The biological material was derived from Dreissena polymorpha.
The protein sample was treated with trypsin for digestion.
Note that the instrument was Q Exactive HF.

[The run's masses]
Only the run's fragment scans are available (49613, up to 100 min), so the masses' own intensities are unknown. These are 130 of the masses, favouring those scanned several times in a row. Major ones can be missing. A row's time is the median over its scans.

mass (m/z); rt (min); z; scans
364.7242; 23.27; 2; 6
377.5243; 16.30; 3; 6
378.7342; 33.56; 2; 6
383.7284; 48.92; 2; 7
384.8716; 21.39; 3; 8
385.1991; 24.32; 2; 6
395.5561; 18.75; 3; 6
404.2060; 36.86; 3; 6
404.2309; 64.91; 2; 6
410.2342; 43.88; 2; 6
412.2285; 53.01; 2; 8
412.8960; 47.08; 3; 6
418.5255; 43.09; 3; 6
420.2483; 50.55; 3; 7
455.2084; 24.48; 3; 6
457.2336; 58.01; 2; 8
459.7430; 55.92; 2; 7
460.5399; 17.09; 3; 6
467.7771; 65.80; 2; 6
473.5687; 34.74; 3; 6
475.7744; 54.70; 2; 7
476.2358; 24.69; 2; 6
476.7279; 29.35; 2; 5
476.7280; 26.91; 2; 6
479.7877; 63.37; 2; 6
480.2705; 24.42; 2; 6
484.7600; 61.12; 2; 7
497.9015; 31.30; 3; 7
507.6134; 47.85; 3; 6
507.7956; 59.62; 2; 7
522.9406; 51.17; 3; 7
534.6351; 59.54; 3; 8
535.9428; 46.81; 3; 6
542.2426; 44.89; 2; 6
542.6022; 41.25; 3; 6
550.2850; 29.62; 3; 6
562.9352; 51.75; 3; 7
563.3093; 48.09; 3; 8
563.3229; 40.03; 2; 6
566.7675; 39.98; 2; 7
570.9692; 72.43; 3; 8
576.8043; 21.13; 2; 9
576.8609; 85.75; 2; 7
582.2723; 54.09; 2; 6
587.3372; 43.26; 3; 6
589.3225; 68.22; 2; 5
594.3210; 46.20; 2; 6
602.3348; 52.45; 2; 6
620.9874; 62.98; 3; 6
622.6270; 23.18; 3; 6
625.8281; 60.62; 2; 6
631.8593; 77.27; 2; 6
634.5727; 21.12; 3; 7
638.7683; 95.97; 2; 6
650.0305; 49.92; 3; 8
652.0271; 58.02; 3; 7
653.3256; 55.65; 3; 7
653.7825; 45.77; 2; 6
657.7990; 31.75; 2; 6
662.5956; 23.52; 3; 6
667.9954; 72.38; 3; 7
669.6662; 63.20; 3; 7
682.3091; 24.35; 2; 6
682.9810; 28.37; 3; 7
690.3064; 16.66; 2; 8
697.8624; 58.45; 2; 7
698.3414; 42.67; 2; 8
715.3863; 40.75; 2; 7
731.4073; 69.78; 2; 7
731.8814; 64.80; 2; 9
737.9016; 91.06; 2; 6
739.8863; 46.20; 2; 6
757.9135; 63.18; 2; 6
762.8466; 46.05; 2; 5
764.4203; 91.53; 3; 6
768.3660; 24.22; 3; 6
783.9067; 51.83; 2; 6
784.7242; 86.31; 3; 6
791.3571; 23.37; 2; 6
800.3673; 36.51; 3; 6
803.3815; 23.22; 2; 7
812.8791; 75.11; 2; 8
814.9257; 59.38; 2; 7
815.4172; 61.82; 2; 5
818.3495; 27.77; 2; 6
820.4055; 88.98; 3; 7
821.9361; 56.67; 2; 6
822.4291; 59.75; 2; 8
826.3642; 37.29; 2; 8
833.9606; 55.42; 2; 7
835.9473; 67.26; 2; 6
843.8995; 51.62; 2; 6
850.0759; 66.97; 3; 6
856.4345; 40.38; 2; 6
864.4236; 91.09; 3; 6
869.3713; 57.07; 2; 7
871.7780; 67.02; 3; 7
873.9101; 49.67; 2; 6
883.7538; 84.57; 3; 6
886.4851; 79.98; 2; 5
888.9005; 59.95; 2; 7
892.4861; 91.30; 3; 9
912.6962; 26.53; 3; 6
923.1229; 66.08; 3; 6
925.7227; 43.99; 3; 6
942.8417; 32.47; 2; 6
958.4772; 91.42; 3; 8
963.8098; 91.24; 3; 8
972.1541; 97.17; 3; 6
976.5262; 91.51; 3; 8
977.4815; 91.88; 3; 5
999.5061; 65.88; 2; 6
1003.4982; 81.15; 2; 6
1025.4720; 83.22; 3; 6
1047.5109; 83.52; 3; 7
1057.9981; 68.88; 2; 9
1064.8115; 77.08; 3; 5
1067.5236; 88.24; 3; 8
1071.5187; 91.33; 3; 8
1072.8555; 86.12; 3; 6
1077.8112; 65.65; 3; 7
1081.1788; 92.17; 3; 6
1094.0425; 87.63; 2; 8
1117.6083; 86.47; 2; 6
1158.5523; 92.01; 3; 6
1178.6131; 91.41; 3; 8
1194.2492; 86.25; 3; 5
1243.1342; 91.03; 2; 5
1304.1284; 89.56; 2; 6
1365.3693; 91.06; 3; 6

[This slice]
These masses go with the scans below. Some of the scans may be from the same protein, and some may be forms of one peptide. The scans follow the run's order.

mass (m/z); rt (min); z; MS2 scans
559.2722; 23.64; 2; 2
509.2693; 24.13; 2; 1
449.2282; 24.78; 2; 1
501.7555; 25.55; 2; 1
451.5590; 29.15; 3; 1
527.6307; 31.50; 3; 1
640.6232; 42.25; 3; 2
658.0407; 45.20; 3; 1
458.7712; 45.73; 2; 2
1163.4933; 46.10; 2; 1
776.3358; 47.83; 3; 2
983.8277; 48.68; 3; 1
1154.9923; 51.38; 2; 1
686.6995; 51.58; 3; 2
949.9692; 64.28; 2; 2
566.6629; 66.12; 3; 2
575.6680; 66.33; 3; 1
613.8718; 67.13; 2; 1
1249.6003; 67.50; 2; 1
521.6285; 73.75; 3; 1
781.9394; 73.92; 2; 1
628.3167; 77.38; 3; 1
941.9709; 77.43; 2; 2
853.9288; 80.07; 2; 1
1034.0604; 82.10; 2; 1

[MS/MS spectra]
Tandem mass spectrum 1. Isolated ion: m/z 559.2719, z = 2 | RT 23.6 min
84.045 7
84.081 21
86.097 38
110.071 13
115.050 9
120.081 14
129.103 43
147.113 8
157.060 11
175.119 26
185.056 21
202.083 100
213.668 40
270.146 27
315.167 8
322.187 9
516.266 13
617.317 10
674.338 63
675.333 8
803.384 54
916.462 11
Fragment ions: y1 = 175.12, y2 = 322.19, y4 = 516.27, y5 = 617.32, y6 = 674.34, y7 = 803.38, y8 = 916.46, b2 = 202.08, b3 = 315.17, b2-17 = 185.06, immonium E-18 = 84.05, immonium L/I = 86.10, immonium H = 110.07, immonium F = 120.08
Candidate sequences:
1) SNLEGTGHFR (0.99)

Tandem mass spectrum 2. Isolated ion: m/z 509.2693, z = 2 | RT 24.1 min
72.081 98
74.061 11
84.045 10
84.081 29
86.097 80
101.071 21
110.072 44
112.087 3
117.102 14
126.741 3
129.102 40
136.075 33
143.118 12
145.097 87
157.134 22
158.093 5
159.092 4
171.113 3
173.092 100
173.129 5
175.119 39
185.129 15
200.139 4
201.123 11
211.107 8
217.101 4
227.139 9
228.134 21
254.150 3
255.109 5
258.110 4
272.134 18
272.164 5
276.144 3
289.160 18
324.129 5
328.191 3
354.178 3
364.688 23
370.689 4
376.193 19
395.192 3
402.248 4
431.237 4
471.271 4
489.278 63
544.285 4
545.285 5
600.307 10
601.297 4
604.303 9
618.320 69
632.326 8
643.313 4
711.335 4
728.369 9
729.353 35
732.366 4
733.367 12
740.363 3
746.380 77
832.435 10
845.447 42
Fragment ions: y1 = 175.12, y2 = 289.16, y3 = 402.25, y4 = 489.28, y5 = 618.32, y6 = 746.38, y7 = 845.45, b2 = 173.09, b3 = 272.16, y1-17 = 158.09, y2-17 = 272.13, y4-18 = 471.27, y5-18 = 600.31, y5-17 = 601.30, y6-18 = 728.37, y6-17 = 729.35, y6-18(2+) = 364.69, b3-18 = 254.15, a1 = 74.06, a2 = 145.10, int. AV-28 = 143.12, int. AV = 171.11, int. SI-28 = 173.13, int. VQ-28 = 200.14, int. SI = 201.12, int. VQ = 228.13, int. QE = 258.11, immonium V = 72.08, immonium E-18 = 84.05, immonium L/I = 86.10, immonium Q = 101.07, immonium R-17 = 112.09
Candidate sequences:
1) TAVQESINR (0.99)

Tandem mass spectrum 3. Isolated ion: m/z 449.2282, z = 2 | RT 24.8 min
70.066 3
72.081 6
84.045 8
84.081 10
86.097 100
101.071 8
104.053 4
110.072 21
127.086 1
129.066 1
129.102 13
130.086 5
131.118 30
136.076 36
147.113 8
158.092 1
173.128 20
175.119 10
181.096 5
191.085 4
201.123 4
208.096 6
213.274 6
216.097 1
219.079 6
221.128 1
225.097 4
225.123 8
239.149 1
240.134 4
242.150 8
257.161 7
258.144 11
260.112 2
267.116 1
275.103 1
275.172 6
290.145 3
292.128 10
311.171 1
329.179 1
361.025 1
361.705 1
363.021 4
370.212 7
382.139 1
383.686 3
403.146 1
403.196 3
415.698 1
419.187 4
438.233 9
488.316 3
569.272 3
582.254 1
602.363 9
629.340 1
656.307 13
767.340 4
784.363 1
Fragment ions: y1 = 147.11, y2 = 275.17, y3 = 438.23, y4 = 569.27, y5 = 656.31, y6 = 784.36, b2 = 242.15, b3 = 329.18, y1-18 = 129.10, y1-17 = 130.09, y2-18 = 257.16, y2-17 = 258.14, y6-17 = 767.34, y6-18(2+) = 383.69, b2-17 = 225.12, b3-18 = 311.17, int. SM-28 = 191.09, int. QS = 216.10, int. SM = 219.08, int. YQ = 292.13, immonium Q-17 = 84.05, immonium K-17 = 84.08, immonium L/I = 86.10, immonium Q = 101.07, immonium M = 104.05, immonium Y = 136.08
Candidate sequences:
1) LQSMYQK (0.99)

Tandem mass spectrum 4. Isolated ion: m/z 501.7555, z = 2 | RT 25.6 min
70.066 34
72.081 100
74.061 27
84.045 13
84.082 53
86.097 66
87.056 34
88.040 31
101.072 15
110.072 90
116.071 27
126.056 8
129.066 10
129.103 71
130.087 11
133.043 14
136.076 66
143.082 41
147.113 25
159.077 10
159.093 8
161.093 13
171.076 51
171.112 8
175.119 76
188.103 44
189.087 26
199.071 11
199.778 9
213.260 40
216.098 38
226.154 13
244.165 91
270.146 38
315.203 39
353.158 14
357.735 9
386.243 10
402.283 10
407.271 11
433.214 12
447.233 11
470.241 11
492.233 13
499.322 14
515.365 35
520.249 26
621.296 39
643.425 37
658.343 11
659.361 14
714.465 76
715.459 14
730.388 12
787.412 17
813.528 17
Fragment ions: y1 = 147.11, y2 = 244.17, y3 = 315.20, y4 = 386.24, y5 = 499.32, y6 = 659.36, y7 = 730.39, y8 = 787.41, b2 = 216.10, y1-18 = 129.10, y1-17 = 130.09, y2-18 = 226.15, b2-17 = 199.07, a1 = 87.06, a2 = 188.10, immonium P = 70.07, immonium T = 74.06, immonium K-17 = 84.08, immonium L/I = 86.10, immonium C(cam) = 133.04
Candidate sequences:
1) NTGAC(cam)IAAPK (0.99)

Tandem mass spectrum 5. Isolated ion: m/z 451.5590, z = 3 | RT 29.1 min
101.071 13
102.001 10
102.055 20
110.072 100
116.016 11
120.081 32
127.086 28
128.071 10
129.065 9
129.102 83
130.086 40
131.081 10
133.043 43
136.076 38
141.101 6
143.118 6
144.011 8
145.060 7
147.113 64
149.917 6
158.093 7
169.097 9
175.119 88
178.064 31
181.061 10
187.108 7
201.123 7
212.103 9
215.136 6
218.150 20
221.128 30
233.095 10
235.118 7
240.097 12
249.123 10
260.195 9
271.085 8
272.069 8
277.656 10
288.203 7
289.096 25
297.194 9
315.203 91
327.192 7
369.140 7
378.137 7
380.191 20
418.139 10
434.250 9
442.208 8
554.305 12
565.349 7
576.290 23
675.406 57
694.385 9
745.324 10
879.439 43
Fragment ions: y1 = 147.11, y2 = 218.15, y3 = 315.20, y5 = 565.35, y6 = 694.39, b2 = 289.10, b3 = 418.14, y1-18 = 129.10, y1-17 = 130.09, y2-17 = 201.12, y3-18 = 297.19, y4-18 = 434.25, b2-18 = 271.09, b2-17 = 272.07, a1 = 133.04, int. ELH = 380.19, immonium Q = 101.07, immonium E = 102.06, immonium H = 110.07
Candidate sequences:
1) C(cam)QEQLELHPAK (0.95)

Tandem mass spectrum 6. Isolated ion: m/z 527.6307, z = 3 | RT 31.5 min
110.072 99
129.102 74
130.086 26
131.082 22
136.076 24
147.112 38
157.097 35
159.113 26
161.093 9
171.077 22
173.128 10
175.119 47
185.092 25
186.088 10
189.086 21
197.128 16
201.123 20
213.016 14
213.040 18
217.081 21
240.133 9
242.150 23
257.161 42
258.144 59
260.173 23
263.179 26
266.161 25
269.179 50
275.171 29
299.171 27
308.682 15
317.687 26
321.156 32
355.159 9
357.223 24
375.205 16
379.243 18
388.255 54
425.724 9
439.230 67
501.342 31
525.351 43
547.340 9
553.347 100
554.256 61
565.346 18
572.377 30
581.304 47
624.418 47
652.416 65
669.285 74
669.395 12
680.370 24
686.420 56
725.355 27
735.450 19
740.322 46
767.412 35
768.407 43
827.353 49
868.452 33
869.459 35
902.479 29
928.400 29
Fragment ions: y1 = 147.11, y2 = 275.17, y3 = 388.26, y4 = 501.34, y5 = 572.38, y6 = 686.42, b2 = 266.16, b3 = 379.24, b5 = 565.35, y1-18 = 129.10, y1-17 = 130.09, y2-18 = 257.16, y2-17 = 258.14, y6-17 = 669.40, b5-18 = 547.34, b7-17(2+) = 375.21, b8-18(2+) = 439.23, int. NAL = 299.17, immonium H = 110.07
Candidate sequences:
1) HKISVNSENALLQK (0.99)

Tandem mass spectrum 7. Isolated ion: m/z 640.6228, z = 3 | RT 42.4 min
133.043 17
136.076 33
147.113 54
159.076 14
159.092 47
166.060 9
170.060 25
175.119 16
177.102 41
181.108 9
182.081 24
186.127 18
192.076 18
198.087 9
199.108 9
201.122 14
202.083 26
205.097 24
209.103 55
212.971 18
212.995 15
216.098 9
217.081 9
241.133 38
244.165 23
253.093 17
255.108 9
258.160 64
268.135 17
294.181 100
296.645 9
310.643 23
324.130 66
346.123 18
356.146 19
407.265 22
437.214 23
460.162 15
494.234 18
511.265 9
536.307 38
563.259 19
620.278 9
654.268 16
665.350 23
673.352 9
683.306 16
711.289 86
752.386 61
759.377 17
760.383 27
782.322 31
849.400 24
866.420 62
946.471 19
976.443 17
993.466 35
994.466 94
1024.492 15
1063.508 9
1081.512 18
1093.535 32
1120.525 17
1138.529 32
Fragment ions: y1 = 147.11, y2 = 294.18, y3 = 407.27, y4 = 536.31, y5 = 665.35, y6 = 752.39, y7 = 866.42, y9 = 1024.49, y10 = 1081.51, y11 = 1138.53, b2 = 209.10, b3 = 324.13, b4 = 437.21, b5 = 494.23, b6 = 654.27, b7 = 711.29, b7(2+) = 356.15, b8 = 782.32, y7-17 = 849.40, y10-18 = 1063.51, y11-18 = 1120.53, a2 = 181.11, int. GT = 159.08, int. TN-18 = 198.09, int. NS = 202.08, int. TN = 216.10, int. SE = 217.08, int. HD = 253.09, int. SEE = 346.12, immonium C(cam) = 133.04
Candidate sequences:
1) AHDLGC(cam)GAGGGTNSEEIFK (0.99)

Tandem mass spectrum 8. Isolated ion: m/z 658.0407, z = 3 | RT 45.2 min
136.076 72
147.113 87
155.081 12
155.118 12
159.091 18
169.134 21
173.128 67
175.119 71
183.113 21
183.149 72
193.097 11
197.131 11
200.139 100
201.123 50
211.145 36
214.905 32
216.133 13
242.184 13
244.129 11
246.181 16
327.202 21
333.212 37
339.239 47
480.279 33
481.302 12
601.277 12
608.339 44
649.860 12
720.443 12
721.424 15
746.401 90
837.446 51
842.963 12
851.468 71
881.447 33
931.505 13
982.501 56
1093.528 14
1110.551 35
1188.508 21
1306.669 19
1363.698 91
Fragment ions: y1 = 147.11, y2 = 246.18, y3 = 333.21, y4 = 480.28, y5 = 608.34, y6 = 721.42, y7 = 881.45, y8 = 982.50, y9 = 1110.55, y11 = 1306.67, y12 = 1363.70, y13(2+) = 746.40, y15(2+) = 851.47, y9-17 = 1093.53, y15-17(2+) = 842.96, int. GP = 155.08, int. PI-28 = 183.15, int. AK = 200.14, int. PI = 211.15, int. IK = 242.18, int. KPI = 339.24
Candidate sequences:
1) AAKPIKGPVQTC(cam)IQFSVK (0.99)

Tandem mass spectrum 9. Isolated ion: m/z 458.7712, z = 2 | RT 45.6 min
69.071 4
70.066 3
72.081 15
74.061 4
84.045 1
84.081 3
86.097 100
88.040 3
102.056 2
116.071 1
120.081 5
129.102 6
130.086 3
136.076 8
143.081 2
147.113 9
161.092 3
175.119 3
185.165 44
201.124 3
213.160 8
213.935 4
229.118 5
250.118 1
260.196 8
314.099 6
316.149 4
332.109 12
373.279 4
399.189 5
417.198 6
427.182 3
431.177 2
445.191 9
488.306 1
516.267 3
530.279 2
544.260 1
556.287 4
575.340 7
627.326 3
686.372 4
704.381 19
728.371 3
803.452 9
Fragment ions: y1 = 147.11, y2 = 260.20, y3 = 373.28, y4 = 488.31, y5 = 575.34, y6 = 704.38, y7 = 803.45, b2 = 213.16, b5 = 544.26, y1-18 = 129.10, y1-17 = 130.09, y6-18 = 686.37, a2 = 185.17, a5 = 516.27, int. VE-28 = 201.12, int. VE = 229.12, int. ESD-18 = 314.10, int. VES = 316.15, int. ESD = 332.11, int. VESD = 431.18, int. ESDL = 445.19, immonium V = 72.08, immonium E-18 = 84.05, immonium K-17 = 84.08, immonium L/I = 86.10, immonium D = 88.04, immonium E = 102.06
Candidate sequences:
1) IVESDLIK (0.99)

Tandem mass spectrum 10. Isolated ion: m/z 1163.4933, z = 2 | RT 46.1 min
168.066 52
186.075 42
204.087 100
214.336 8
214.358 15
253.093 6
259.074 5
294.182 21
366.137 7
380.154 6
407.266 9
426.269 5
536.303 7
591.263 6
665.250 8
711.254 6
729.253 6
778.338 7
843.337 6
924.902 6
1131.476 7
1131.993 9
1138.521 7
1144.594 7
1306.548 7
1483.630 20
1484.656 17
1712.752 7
Fragment ions: y2 = 294.18, y3 = 407.27, y4 = 536.30, y11 = 1138.52, y15 = 1483.63, y18(2+) = 924.90, b6 = 729.25, b2-18 = 259.07, b6-64 = 665.25
Candidate sequences:
1) EM(ox)EAHDLGC(cam)GAGGGTNSEEIFK picked at isotope +1 (0.90)

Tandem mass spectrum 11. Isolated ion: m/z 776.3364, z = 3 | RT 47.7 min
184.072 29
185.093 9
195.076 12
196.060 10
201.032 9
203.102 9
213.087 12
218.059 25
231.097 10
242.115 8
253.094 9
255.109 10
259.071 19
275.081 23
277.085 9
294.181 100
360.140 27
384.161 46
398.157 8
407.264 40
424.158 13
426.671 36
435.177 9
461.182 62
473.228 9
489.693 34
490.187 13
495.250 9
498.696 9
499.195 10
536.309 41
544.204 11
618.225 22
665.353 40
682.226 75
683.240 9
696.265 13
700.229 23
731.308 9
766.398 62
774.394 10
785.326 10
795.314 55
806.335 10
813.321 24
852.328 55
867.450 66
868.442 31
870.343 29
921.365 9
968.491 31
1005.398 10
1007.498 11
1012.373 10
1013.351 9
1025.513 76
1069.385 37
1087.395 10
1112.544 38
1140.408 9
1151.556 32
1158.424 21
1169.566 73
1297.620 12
Fragment ions: y2 = 294.18, y3 = 407.26, y4 = 536.31, y5 = 665.35, b2 = 277.09, b2-64 = 213.09, b2-18 = 259.07
Candidate sequences:
1) EM(ox)EAHDLGC(cam)GAGGGTNSEEIFK picked at isotope +2 (0.60)
2) another sequence or form (0.40)

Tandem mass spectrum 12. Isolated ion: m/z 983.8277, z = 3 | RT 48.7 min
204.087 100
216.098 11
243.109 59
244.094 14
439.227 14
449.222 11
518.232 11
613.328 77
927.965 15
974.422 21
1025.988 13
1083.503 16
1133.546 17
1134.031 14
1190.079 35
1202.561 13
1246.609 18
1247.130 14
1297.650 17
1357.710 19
Fragment ions: y4 = 449.22, y10 = 1202.56, y18(2+) = 1025.99, y20(2+) = 1133.55, y21(2+) = 1190.08, y22(2+) = 1246.61, b3 = 243.11, y11-18 = 1297.65, b5-18 = 439.23
Candidate sequences:
1) NAGLTILTNANVNAEHIHRETTEC(cam)AAK picked at isotope +1 (0.70)
2) NAGLTILTN(deam)ANVNAEHIHRETTEC(cam)AAK (0.15)
3) another sequence or form (0.15)
The 1 Da shift has two readings: isotope or deamidation.

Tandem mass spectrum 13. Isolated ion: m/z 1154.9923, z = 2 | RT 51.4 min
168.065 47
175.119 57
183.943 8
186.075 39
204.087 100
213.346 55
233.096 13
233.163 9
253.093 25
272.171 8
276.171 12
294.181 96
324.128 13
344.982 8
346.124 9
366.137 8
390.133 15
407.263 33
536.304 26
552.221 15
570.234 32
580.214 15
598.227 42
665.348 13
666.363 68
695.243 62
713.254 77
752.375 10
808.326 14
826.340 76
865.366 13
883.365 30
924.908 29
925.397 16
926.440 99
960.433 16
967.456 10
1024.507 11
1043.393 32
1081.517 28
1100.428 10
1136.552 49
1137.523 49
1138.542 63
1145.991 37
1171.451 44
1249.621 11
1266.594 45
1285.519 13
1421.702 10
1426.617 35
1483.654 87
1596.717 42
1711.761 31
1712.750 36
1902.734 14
Against scan 7, the neutral mass is about 389.12 Da heavier. Shared peaks include that scan's y2, y3, y4, y5, y6, y9, y10 and y11. Shifted by that mass: scan 7's b2 to 598.23 (b5 here), b3 to 713.25 (b6 here), b4 to 826.34 (b7 here), b5 to 883.37 (b8 here), b6 to 1043.39 (b9 here).
Fragment ions: y2 = 294.18, y3 = 407.26, y4 = 536.30, y5 = 665.35, y6 = 752.38, y8 = 967.46, y9 = 1024.51, y10 = 1081.52, y11 = 1138.54, y13 = 1266.59, y14 = 1426.62, y15 = 1483.65, y16 = 1596.72, y17 = 1711.76, y18(2+) = 924.91, y19(2+) = 960.43, b3 = 390.13, b5 = 598.23, b6 = 713.25, b7 = 826.34, b8 = 883.37, b9 = 1043.39, b10 = 1100.43, b11 = 1171.45, b13 = 1285.52, b19 = 1902.73, y2-18 = 276.17, b5-18 = 580.21, b6-18 = 695.24, b7-18 = 808.33, b8-18 = 865.37, a2 = 233.10, a5 = 570.23, parent-18(2+) = 1145.99, int. HD = 253.09, int. AHD = 324.13, int. SEE = 346.12, y17+i = 1712.75
Candidate sequences:
1) EMEAHDLGC(cam)GAGGGTNSEEIFK (0.99)

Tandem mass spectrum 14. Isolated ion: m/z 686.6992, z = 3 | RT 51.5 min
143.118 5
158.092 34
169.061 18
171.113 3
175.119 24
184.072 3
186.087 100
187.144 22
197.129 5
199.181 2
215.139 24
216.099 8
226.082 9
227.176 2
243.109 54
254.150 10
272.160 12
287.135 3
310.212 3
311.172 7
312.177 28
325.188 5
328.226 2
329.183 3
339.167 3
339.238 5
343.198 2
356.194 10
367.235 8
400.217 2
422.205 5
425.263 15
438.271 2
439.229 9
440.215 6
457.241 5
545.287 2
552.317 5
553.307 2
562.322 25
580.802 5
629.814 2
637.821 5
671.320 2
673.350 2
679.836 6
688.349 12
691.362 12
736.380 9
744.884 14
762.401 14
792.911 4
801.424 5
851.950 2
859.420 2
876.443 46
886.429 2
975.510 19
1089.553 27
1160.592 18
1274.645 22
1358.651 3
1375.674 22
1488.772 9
Fragment ions: y1 = 175.12, y2 = 312.18, y3 = 425.26, y4 = 562.32, y5 = 691.36, y6 = 762.40, y7 = 876.44, y8 = 975.51, y9 = 1089.55, y9(2+) = 545.29, y10 = 1160.59, y10(2+) = 580.80, y11 = 1274.65, y11(2+) = 637.82, y12 = 1375.67, y12(2+) = 688.35, y13 = 1488.77, y13(2+) = 744.88, y14(2+) = 801.42, y15(2+) = 851.95, b2 = 186.09, b3 = 243.11, b4 = 356.19, b5 = 457.24, y5-18 = 673.35, y7-17 = 859.42, y12-17 = 1358.65, y12-17(2+) = 679.84, y13-17(2+) = 736.38, y14-17(2+) = 792.91, b2-17 = 169.06, b3-17 = 226.08, b4-17 = 339.17, b5-18 = 439.23, b5-17 = 440.22, b6-18 = 552.32, a2 = 158.09, int. GL-28 = 143.12, int. GL = 171.11, int. LT-28 = 187.14, int. LT-18 = 197.13, int. IL-28 = 199.18, int. LT = 215.14, int. TN = 216.10, int. IL = 227.18, int. GLT-18 = 254.15, int. GLT = 272.16, int. TNA = 287.14, int. LTN-18 = 311.17, int. LTN = 329.18, int. AGLT = 343.20, int. LTNA = 400.22
Candidate sequences:
1) NAGLTILTNANVNAEHIHR (0.99)

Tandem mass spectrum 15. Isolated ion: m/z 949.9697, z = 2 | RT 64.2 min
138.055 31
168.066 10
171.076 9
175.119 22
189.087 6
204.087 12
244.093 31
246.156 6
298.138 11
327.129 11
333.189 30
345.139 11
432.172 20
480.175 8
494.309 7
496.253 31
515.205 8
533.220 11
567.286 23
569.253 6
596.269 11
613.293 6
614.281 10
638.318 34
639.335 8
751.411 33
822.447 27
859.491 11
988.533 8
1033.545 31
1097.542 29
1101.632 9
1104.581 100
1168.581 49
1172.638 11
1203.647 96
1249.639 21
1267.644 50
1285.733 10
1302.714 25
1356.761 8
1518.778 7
Fragment ions: y1 = 175.12, y2 = 246.16, y3 = 333.19, y4 = 496.25, y5 = 567.29, y7 = 751.41, y8 = 822.45, y10 = 1097.54, y11 = 1168.58, y12 = 1267.64, b2 = 189.09, b4 = 432.17, b5 = 533.22, y10-64 = 1033.55, y11-64 = 1104.58, y12-64 = 1203.65, y12-18 = 1249.64, y13-64 = 1302.71, b2-18 = 171.08, b5-18 = 515.21, b6-18 = 614.28, int. TQD-18 = 327.13, int. TQD = 345.14
Candidate sequences:
1) STQDTVVAM(ox)QALAAYSAR (0.99)
Looks chimeric with: DAGAGGLALAIEGPSKTEIK (2+), giving b3 = 244.09, b8 = 613.29, y8 = 859.49, y9 = 988.53, y12 = 1285.73

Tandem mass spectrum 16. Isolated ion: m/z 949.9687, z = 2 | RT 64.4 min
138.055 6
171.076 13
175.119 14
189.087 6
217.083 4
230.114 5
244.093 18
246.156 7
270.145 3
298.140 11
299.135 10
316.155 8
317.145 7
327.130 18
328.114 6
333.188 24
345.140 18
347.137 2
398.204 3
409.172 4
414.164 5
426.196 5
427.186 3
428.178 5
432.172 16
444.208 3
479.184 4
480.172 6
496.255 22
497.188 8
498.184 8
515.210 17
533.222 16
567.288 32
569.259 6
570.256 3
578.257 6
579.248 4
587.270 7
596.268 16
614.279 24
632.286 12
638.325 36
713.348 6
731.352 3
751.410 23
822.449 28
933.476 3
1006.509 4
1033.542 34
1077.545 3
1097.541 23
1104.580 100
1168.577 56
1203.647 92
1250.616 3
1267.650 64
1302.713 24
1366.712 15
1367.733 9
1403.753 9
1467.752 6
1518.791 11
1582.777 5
The same precursor as scan 15 and at about the same time. The peaks in common include scan 15's y3, y4, y5, y7, y8, y10, y11 and y12.
Fragment ions: y1 = 175.12, y2 = 246.16, y3 = 333.19, y4 = 496.26, y5 = 567.29, y6 = 638.33, y7 = 751.41, y8 = 822.45, y10 = 1097.54, y11 = 1168.58, y12 = 1267.65, y13 = 1366.71, y14 = 1467.75, y15 = 1582.78, b2 = 189.09, b3 = 317.15, b4 = 432.17, b5 = 533.22, b6 = 632.29, b7 = 731.35, y9-17 = 933.48, y10-64 = 1033.54, y11-64 = 1104.58, y12-64 = 1203.65, y12-17 = 1250.62, y13-64 = 1302.71, y15-64 = 1518.79, b2-18 = 171.08, b3-18 = 299.14, b4-18 = 414.16, b5-18 = 515.21, b6-18 = 614.28, b7-18 = 713.35, int. DT = 217.08, int. TQ = 230.11, int. QD = 244.09, int. TQD-18 = 327.13, int. TQD = 345.14, int. AM(ox)Q = 347.14, int. QDTV = 444.21
Candidate sequences:
1) STQDTVVAM(ox)QALAAYSAR (0.99)

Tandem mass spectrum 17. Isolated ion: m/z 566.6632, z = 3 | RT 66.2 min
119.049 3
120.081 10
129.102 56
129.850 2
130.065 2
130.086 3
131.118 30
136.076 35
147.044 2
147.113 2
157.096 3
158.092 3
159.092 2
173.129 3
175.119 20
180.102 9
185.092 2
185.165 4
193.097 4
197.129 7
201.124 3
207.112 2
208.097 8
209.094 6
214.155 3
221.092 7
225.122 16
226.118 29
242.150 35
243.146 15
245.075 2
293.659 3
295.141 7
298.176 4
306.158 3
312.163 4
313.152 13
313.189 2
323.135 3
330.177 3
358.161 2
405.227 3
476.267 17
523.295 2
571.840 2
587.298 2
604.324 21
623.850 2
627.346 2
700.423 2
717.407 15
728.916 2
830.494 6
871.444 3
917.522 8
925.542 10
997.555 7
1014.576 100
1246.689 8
Fragment ions: y1 = 175.12, y2 = 306.16, y3 = 405.23, y4 = 476.27, y5 = 604.32, y6 = 717.41, y7 = 830.49, y8 = 917.52, y9 = 1014.58, y10(2+) = 571.84, y13(2+) = 728.92, b2 = 242.15, y1-17 = 158.09, y5-17 = 587.30, y9-17 = 997.56, b2-17 = 225.12, a2 = 214.16, int. PS-28 = 157.10, int. IS-28 = 173.13, int. PS = 185.09, int. IS = 201.12, int. NK = 243.15, int. PSI = 298.18, int. KPS = 313.19, int. SNK = 330.18
Candidate sequences:
1) LQISNKPSILQAVMR (0.99)

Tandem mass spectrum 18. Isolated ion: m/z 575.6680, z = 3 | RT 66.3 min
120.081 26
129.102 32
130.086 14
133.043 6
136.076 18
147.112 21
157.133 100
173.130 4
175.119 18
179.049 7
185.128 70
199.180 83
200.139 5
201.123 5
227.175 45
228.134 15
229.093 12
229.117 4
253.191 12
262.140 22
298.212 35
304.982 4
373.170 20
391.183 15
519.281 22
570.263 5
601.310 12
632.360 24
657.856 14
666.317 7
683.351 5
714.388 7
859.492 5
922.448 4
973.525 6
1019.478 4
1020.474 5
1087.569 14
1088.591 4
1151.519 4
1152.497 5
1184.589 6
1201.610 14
Fragment ions: y1 = 147.11, y2 = 262.14, y3 = 391.18, y4 = 519.28, y5 = 632.36, y7 = 859.49, y8 = 973.53, y9 = 1087.57, y10 = 1201.61, y10(2+) = 601.31, y11(2+) = 657.86, y12(2+) = 714.39, b2 = 185.13, b3 = 298.21, y1-18 = 129.10, y1-17 = 130.09, y3-18 = 373.17, y10-17 = 1184.59, a2 = 157.13, int. LL-28 = 199.18, int. LN-28 = 200.14, int. LL = 227.18, int. LN = 228.13, int. NN = 229.09
Candidate sequences:
1) ALLLLNNNNILKEDK (0.99)

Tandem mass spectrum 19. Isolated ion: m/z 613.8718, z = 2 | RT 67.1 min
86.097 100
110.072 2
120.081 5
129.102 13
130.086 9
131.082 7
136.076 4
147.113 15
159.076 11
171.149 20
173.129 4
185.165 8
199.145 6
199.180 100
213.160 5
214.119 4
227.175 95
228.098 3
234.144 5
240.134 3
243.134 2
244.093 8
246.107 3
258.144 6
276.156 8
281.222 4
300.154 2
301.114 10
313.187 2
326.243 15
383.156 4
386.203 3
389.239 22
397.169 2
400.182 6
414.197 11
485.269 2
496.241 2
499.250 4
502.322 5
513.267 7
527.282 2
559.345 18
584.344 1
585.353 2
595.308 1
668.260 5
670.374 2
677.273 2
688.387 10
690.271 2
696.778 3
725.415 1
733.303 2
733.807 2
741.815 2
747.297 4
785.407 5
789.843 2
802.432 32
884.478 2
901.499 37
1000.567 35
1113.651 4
Fragment ions: y1 = 147.11, y2 = 276.16, y3 = 389.24, y4 = 502.32, y5 = 559.35, y6 = 688.39, y7 = 802.43, y8 = 901.50, y9 = 1000.57, y10 = 1113.65, b2 = 227.18, b3 = 326.24, b7 = 725.42, y1-18 = 129.10, y1-17 = 130.09, y2-18 = 258.14, y6-18 = 670.37, y7-17 = 785.41, y8-17 = 884.48, a2 = 199.18, int. VV-28 = 171.15, int. LV-28 = 185.17, int. VV = 199.15, int. LV = 213.16, int. VN = 214.12, int. LE = 243.13, int. NE = 244.09, int. EGI = 300.15, int. NEG = 301.11, int. VVN = 313.19, int. VNEG = 400.18, int. NEGI = 414.20, immonium L/I = 86.10
Candidate sequences:
1) LLVVNEGILEK (0.99)

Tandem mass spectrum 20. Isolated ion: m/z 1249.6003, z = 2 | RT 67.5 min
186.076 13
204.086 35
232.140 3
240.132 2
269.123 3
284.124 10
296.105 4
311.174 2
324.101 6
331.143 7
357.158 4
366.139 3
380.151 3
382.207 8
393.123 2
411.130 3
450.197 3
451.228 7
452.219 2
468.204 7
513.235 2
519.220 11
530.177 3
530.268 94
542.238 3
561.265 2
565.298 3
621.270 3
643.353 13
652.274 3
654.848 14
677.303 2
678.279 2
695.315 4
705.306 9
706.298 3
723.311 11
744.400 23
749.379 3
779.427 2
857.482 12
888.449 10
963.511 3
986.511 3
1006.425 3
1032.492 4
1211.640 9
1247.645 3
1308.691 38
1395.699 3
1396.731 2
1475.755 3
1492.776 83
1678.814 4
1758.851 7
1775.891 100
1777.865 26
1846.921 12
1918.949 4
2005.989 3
Fragment ions: y2 = 232.14, y5 = 530.27, y6 = 643.35, y7 = 744.40, y8 = 857.48, y11 = 1211.64, y12 = 1308.69, y12(2+) = 654.85, y14 = 1492.78, y17 = 1775.89, y17(2+) = 888.45, y18 = 1846.92, b3 = 331.14, b6 = 652.27, b7 = 723.31, b10 = 1006.43, y5-17 = 513.24, y14-17 = 1475.76, y17-17 = 1758.85, b7-18 = 705.31, a7 = 695.32, int. AAP = 240.13, int. PGE = 284.12, int. C(cam)Y-28 = 296.11, int. C(cam)Y = 324.10, int. C(cam)YS-18 = 393.12, int. C(cam)YS = 411.13, int. PPQEI = 565.30
Candidate sequences:
1) GLC(cam)YSAAPGEPSPPQEITLPSNGR (0.99)

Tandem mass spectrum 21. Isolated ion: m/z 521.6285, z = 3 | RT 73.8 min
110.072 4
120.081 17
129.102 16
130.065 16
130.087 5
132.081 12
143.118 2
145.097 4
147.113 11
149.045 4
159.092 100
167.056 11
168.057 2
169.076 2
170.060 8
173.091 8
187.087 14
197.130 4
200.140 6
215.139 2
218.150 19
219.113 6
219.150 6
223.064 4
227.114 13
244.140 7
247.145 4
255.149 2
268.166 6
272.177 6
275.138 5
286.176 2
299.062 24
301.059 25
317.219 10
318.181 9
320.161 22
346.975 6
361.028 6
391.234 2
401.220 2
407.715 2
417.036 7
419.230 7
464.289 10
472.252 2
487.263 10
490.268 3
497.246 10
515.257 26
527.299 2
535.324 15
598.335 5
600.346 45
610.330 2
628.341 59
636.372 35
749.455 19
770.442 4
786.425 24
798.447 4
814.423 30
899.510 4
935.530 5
Fragment ions: y1 = 147.11, y2 = 218.15, y3 = 317.22, y4 = 464.29, y5 = 535.32, y5(2+) = 268.17, y6 = 636.37, y7 = 749.46, y8 = 935.53, b2 = 244.14, b5 = 515.26, b6 = 628.34, b7 = 814.42, b7(2+) = 407.72, y1-18 = 129.10, y1-17 = 130.09, y2-18 = 200.14, b2-17 = 227.11, b5-18 = 497.25, b6-18 = 610.33, a5 = 487.26, a6 = 600.35, a7 = 786.43, int. TA-28 = 145.10, int. TA = 173.09, int. LT-18 = 197.13, int. LT = 215.14, int. AF = 219.11, int. FV-28 = 219.15, int. FV = 247.15, int. LTA = 286.18, int. AFV = 318.18, int. TAF = 320.16, int. WLT = 401.22, int. TAFV = 419.23, int. WLTA = 472.25, immonium F = 120.08, immonium W = 159.09
Candidate sequences:
1) SRPSSLWLTAFVAK (0.99)

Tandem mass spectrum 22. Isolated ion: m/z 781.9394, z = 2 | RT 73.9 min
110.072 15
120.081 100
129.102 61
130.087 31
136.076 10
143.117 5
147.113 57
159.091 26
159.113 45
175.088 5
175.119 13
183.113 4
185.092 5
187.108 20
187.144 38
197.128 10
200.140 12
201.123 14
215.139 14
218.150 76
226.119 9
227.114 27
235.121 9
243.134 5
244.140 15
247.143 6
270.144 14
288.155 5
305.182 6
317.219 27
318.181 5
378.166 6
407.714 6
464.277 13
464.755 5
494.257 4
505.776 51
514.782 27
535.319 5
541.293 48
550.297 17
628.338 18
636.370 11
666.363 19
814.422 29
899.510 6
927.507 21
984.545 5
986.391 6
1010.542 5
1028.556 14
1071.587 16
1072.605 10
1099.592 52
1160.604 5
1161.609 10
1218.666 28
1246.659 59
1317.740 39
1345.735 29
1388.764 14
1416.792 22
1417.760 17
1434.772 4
Same neutral mass as scan 21, in a different charge state and at about the same time. The peaks in common include scan 21's b6, b7, b7(2+), y1, y2, y3, y5 and y6.
Fragment ions: y1 = 147.11, y2 = 218.15, y3 = 317.22, y5 = 535.32, y6 = 636.37, b2 = 244.14, b6 = 628.34, b7 = 814.42, b7(2+) = 407.71, b8 = 927.51, b9 = 1028.56, b9(2+) = 514.78, b10 = 1099.59, b10(2+) = 550.30, b11 = 1246.66, b12 = 1345.74, y1-18 = 129.10, y1-17 = 130.09, y2-18 = 200.14, y2-17 = 201.12, b2-17 = 227.11, b9-18 = 1010.54, b9-18(2+) = 505.78, b10-18(2+) = 541.29, a8 = 899.51, a11 = 1218.67, a12 = 1317.74, int. PS = 185.09, int. LT-28 = 187.14, int. LT-18 = 197.13, int. LT = 215.14, int. FV = 247.14, int. SSL-18 = 270.14, int. SSL = 288.16, int. AFV = 318.18, immonium F = 120.08, immonium W = 159.09
Candidate sequences:
1) SRPSSLWLTAFVAK (0.99)

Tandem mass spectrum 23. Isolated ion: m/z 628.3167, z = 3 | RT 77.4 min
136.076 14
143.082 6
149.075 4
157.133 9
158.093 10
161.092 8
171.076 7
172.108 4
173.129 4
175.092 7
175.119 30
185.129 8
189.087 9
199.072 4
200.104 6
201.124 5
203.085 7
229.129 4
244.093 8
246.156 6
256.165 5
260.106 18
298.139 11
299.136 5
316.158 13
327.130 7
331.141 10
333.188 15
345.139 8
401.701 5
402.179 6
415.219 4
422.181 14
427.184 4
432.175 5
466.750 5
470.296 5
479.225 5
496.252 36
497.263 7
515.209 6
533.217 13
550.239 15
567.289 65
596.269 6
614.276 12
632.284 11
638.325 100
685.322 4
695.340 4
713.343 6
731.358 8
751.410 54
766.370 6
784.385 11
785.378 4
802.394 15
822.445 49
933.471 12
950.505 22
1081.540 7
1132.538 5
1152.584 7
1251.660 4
Against scan 16, this peptide measures about 15.99 Da lighter. Recurring here: scan 16's y1, y2, y3, y4, y5, y6, y7 and y8. Shifted by that mass: scan 16's y10 to 1081.54, y11 to 1152.58, y12 to 1251.66.
Fragment ions: y1 = 175.12, y2 = 246.16, y3 = 333.19, y4 = 496.25, y5 = 567.29, y6 = 638.33, y7 = 751.41, y8 = 822.45, y9 = 950.51, y10 = 1081.54, y11 = 1152.58, y12 = 1251.66, b2 = 189.09, b4 = 432.18, b5 = 533.22, b6 = 632.28, b7 = 731.36, b8 = 802.39, b11 = 1132.54, y1-17 = 158.09, y2-17 = 229.13, y3-17 = 316.16, y4-17 = 479.23, y9-17 = 933.47, y9-18(2+) = 466.75, b2-18 = 171.08, b3-18 = 299.14, b5-18 = 515.21, b6-18 = 614.28, b7-18 = 713.34, b8-18 = 784.39, a2 = 161.09, int. AA = 143.08, int. AL-28 = 157.13, int. QA-28 = 172.11, int. TV-28 = 173.13, int. AM-28 = 175.09, int. AL = 185.13, int. QA = 200.10, int. TV = 201.12, int. AM = 203.09, int. QD = 244.09, int. ALA = 256.17, int. MQ = 260.11, int. TQD-18 = 327.13, int. AMQ = 331.14, int. TQD = 345.14, int. AMQA = 402.18, int. DTVV = 415.22, immonium Y = 136.08
Candidate sequences:
1) STQDTVVAMQALAAYSAR (0.99)

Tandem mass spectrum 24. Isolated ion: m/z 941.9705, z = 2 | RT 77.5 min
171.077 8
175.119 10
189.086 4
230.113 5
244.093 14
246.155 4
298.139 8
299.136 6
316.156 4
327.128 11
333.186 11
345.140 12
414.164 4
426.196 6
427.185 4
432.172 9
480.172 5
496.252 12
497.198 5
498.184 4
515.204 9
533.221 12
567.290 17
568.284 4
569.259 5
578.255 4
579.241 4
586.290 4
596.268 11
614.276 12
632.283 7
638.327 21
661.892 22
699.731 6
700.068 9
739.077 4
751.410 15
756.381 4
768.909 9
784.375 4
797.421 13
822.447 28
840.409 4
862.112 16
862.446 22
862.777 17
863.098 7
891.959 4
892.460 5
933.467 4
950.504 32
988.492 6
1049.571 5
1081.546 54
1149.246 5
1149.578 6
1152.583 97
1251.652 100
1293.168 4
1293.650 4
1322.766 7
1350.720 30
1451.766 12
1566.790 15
The same neutral mass as scan 23, in a different charge state and at about the same time. Recurring here: scan 23's y5, y6, y7, y8, y9, y10, y11 and y12.
Fragment ions: y1 = 175.12, y2 = 246.16, y3 = 333.19, y4 = 496.25, y5 = 567.29, y6 = 638.33, y7 = 751.41, y8 = 822.45, y9 = 950.50, y10 = 1081.55, y11 = 1152.58, y12 = 1251.65, y13 = 1350.72, y14 = 1451.77, y15 = 1566.79, b2 = 189.09, b4 = 432.17, b5 = 533.22, b6 = 632.28, y11-17(2+) = 568.28, b2-18 = 171.08, b3-18 = 299.14, b4-18 = 414.16, b5-18 = 515.20, b6-18 = 614.28, int. TQ = 230.11, int. QD = 244.09, int. TQD-18 = 327.13, int. TQD = 345.14
Candidate sequences:
1) STQDTVVAMQALAAYSAR (0.99)

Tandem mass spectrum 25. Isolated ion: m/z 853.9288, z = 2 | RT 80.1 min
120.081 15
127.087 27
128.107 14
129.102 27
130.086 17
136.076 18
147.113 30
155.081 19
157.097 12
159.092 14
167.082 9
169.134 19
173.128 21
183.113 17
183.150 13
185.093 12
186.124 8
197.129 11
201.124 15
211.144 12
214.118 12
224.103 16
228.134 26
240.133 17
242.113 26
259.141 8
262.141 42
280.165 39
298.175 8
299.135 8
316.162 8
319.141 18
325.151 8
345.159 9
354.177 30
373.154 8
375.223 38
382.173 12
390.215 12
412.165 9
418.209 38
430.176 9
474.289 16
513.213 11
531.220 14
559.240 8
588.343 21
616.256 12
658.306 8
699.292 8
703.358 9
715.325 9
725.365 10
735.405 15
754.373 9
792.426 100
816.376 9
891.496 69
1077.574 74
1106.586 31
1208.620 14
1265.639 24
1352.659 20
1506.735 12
Fragment ions: y1 = 147.11, y2 = 262.14, y3 = 375.22, y4 = 474.29, y5 = 588.34, y6 = 735.41, y7 = 792.43, y8 = 891.50, y9 = 1077.57, y10 = 1208.62, y11 = 1265.64, y12 = 1352.66, y13(2+) = 725.37, y14 = 1506.74, b2 = 201.12, b8 = 816.38, y1-18 = 129.10, y1-17 = 130.09, b2-18 = 183.11, b3-18 = 240.13, a2 = 173.13, int. GP-28 = 127.09, int. GP = 155.08, int. VG = 157.10, int. PS-18 = 167.08, int. PS = 185.09, int. NV-28 = 186.12, int. NV = 214.12, int. GPS-18 = 224.10, int. GPS = 242.11, int. GPSG = 299.14, int. GFN = 319.14, int. PSGM = 373.15, int. VGFN = 418.21, int. PSGMWV = 658.31, immonium F = 120.08, immonium W = 159.09
Candidate sequences:
1) VTGPSGMWVGFNVIDK (0.99)

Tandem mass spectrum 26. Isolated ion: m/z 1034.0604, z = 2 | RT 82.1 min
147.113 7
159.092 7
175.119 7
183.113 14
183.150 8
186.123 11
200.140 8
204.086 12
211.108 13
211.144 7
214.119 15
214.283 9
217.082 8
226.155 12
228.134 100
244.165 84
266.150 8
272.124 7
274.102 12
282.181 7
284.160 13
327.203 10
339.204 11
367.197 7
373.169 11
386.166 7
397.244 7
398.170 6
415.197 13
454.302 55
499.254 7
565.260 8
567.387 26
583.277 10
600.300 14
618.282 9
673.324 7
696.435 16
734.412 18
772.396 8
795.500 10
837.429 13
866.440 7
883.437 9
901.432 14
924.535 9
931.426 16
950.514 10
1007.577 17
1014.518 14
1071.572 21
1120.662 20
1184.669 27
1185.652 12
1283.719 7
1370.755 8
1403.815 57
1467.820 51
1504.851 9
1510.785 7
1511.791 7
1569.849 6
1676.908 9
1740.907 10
Fragment ions: none made
Candidate sequences: no peptide assigned

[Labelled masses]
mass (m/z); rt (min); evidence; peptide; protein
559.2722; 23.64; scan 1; SNLEGTGHFR; NTR domain-containing protein (A0A9D4JWL6)
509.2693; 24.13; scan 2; TAVQESINR; NTR domain-containing protein (A0A9D4JWL6)
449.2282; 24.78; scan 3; LQSMYQK; NTR domain-containing protein (A0A9D4JWL6)
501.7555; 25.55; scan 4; NTGAC(cam)IAAPK; NTR domain-containing protein (A0A9D4JWL6)
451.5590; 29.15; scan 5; C(cam)QEQLELHPAK; NTR domain-containing protein (A0A9D4JWL6)
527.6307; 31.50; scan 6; HKISVNSENALLQK; NTR domain-containing protein (A0A9D4JWL6)
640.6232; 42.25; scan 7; AHDLGC(cam)GAGGGTNSEEIFK; NTR domain-containing protein (A0A9D4JWL6)
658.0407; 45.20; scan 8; AAKPIKGPVQTC(cam)IQFSVK; NTR domain-containing protein (A0A9D4JWL6)
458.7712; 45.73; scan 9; IVESDLIK; NTR domain-containing protein (A0A9D4JWL6)
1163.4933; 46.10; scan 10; EM(ox)EAHDLGC(cam)GAGGGTNSEEIFK picked at isotope +1; NTR domain-containing protein (A0A9D4JWL6)
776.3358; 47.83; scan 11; EM(ox)EAHDLGC(cam)GAGGGTNSEEIFK picked at isotope +2 (uncertain); NTR domain-containing protein (A0A9D4JWL6), if the peptide is right
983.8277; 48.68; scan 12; NAGLTILTNANVNAEHIHRETTEC(cam)AAK picked at isotope +1 (uncertain); NTR domain-containing protein (A0A9D4JWL6)
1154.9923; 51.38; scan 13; EMEAHDLGC(cam)GAGGGTNSEEIFK; NTR domain-containing protein (A0A9D4JWL6)
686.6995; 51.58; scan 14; NAGLTILTNANVNAEHIHR; NTR domain-containing protein (A0A9D4JWL6)
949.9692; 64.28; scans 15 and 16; STQDTVVAM(ox)QALAAYSAR; NTR domain-containing protein (A0A9D4JWL6)
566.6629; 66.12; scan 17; LQISNKPSILQAVMR; NTR domain-containing protein (A0A9D4JWL6)
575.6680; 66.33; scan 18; ALLLLNNNNILKEDK; NTR domain-containing protein (A0A9D4JWL6)
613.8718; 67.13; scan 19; LLVVNEGILEK; NTR domain-containing protein (A0A9D4JWL6)
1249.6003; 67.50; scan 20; GLC(cam)YSAAPGEPSPPQEITLPSNGR; NTR domain-containing protein (A0A9D4JWL6)
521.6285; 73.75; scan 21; SRPSSLWLTAFVAK; NTR domain-containing protein (A0A9D4JWL6)
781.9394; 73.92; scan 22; SRPSSLWLTAFVAK; NTR domain-containing protein (A0A9D4JWL6)
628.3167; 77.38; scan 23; STQDTVVAMQALAAYSAR; NTR domain-containing protein (A0A9D4JWL6)
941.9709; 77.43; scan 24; STQDTVVAMQALAAYSAR; NTR domain-containing protein (A0A9D4JWL6)
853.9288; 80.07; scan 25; VTGPSGMWVGFNVIDK; NTR domain-containing protein (A0A9D4JWL6)
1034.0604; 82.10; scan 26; unassigned; -

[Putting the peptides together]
- Scans 1, 2, 3, 4, 5, 6, 7, 8, 9, 10, 12, 13, 14, 15, 16, 17, 18, 19, 20, 21, 22, 23, 24 and 25: 19 peptides of NTR domain-containing protein (DPMN_128611, A0A9D4JWL6). These scans cover residues 20-30, 43-73, 77-125, 293-302, 351-374, 412-422, 550-556, 566-579, 607-616, 656-664, 768-785, 804-817, 910-927, 953-960 and 1200-1214 of its 1228 residues. Scan 11 may belong here too.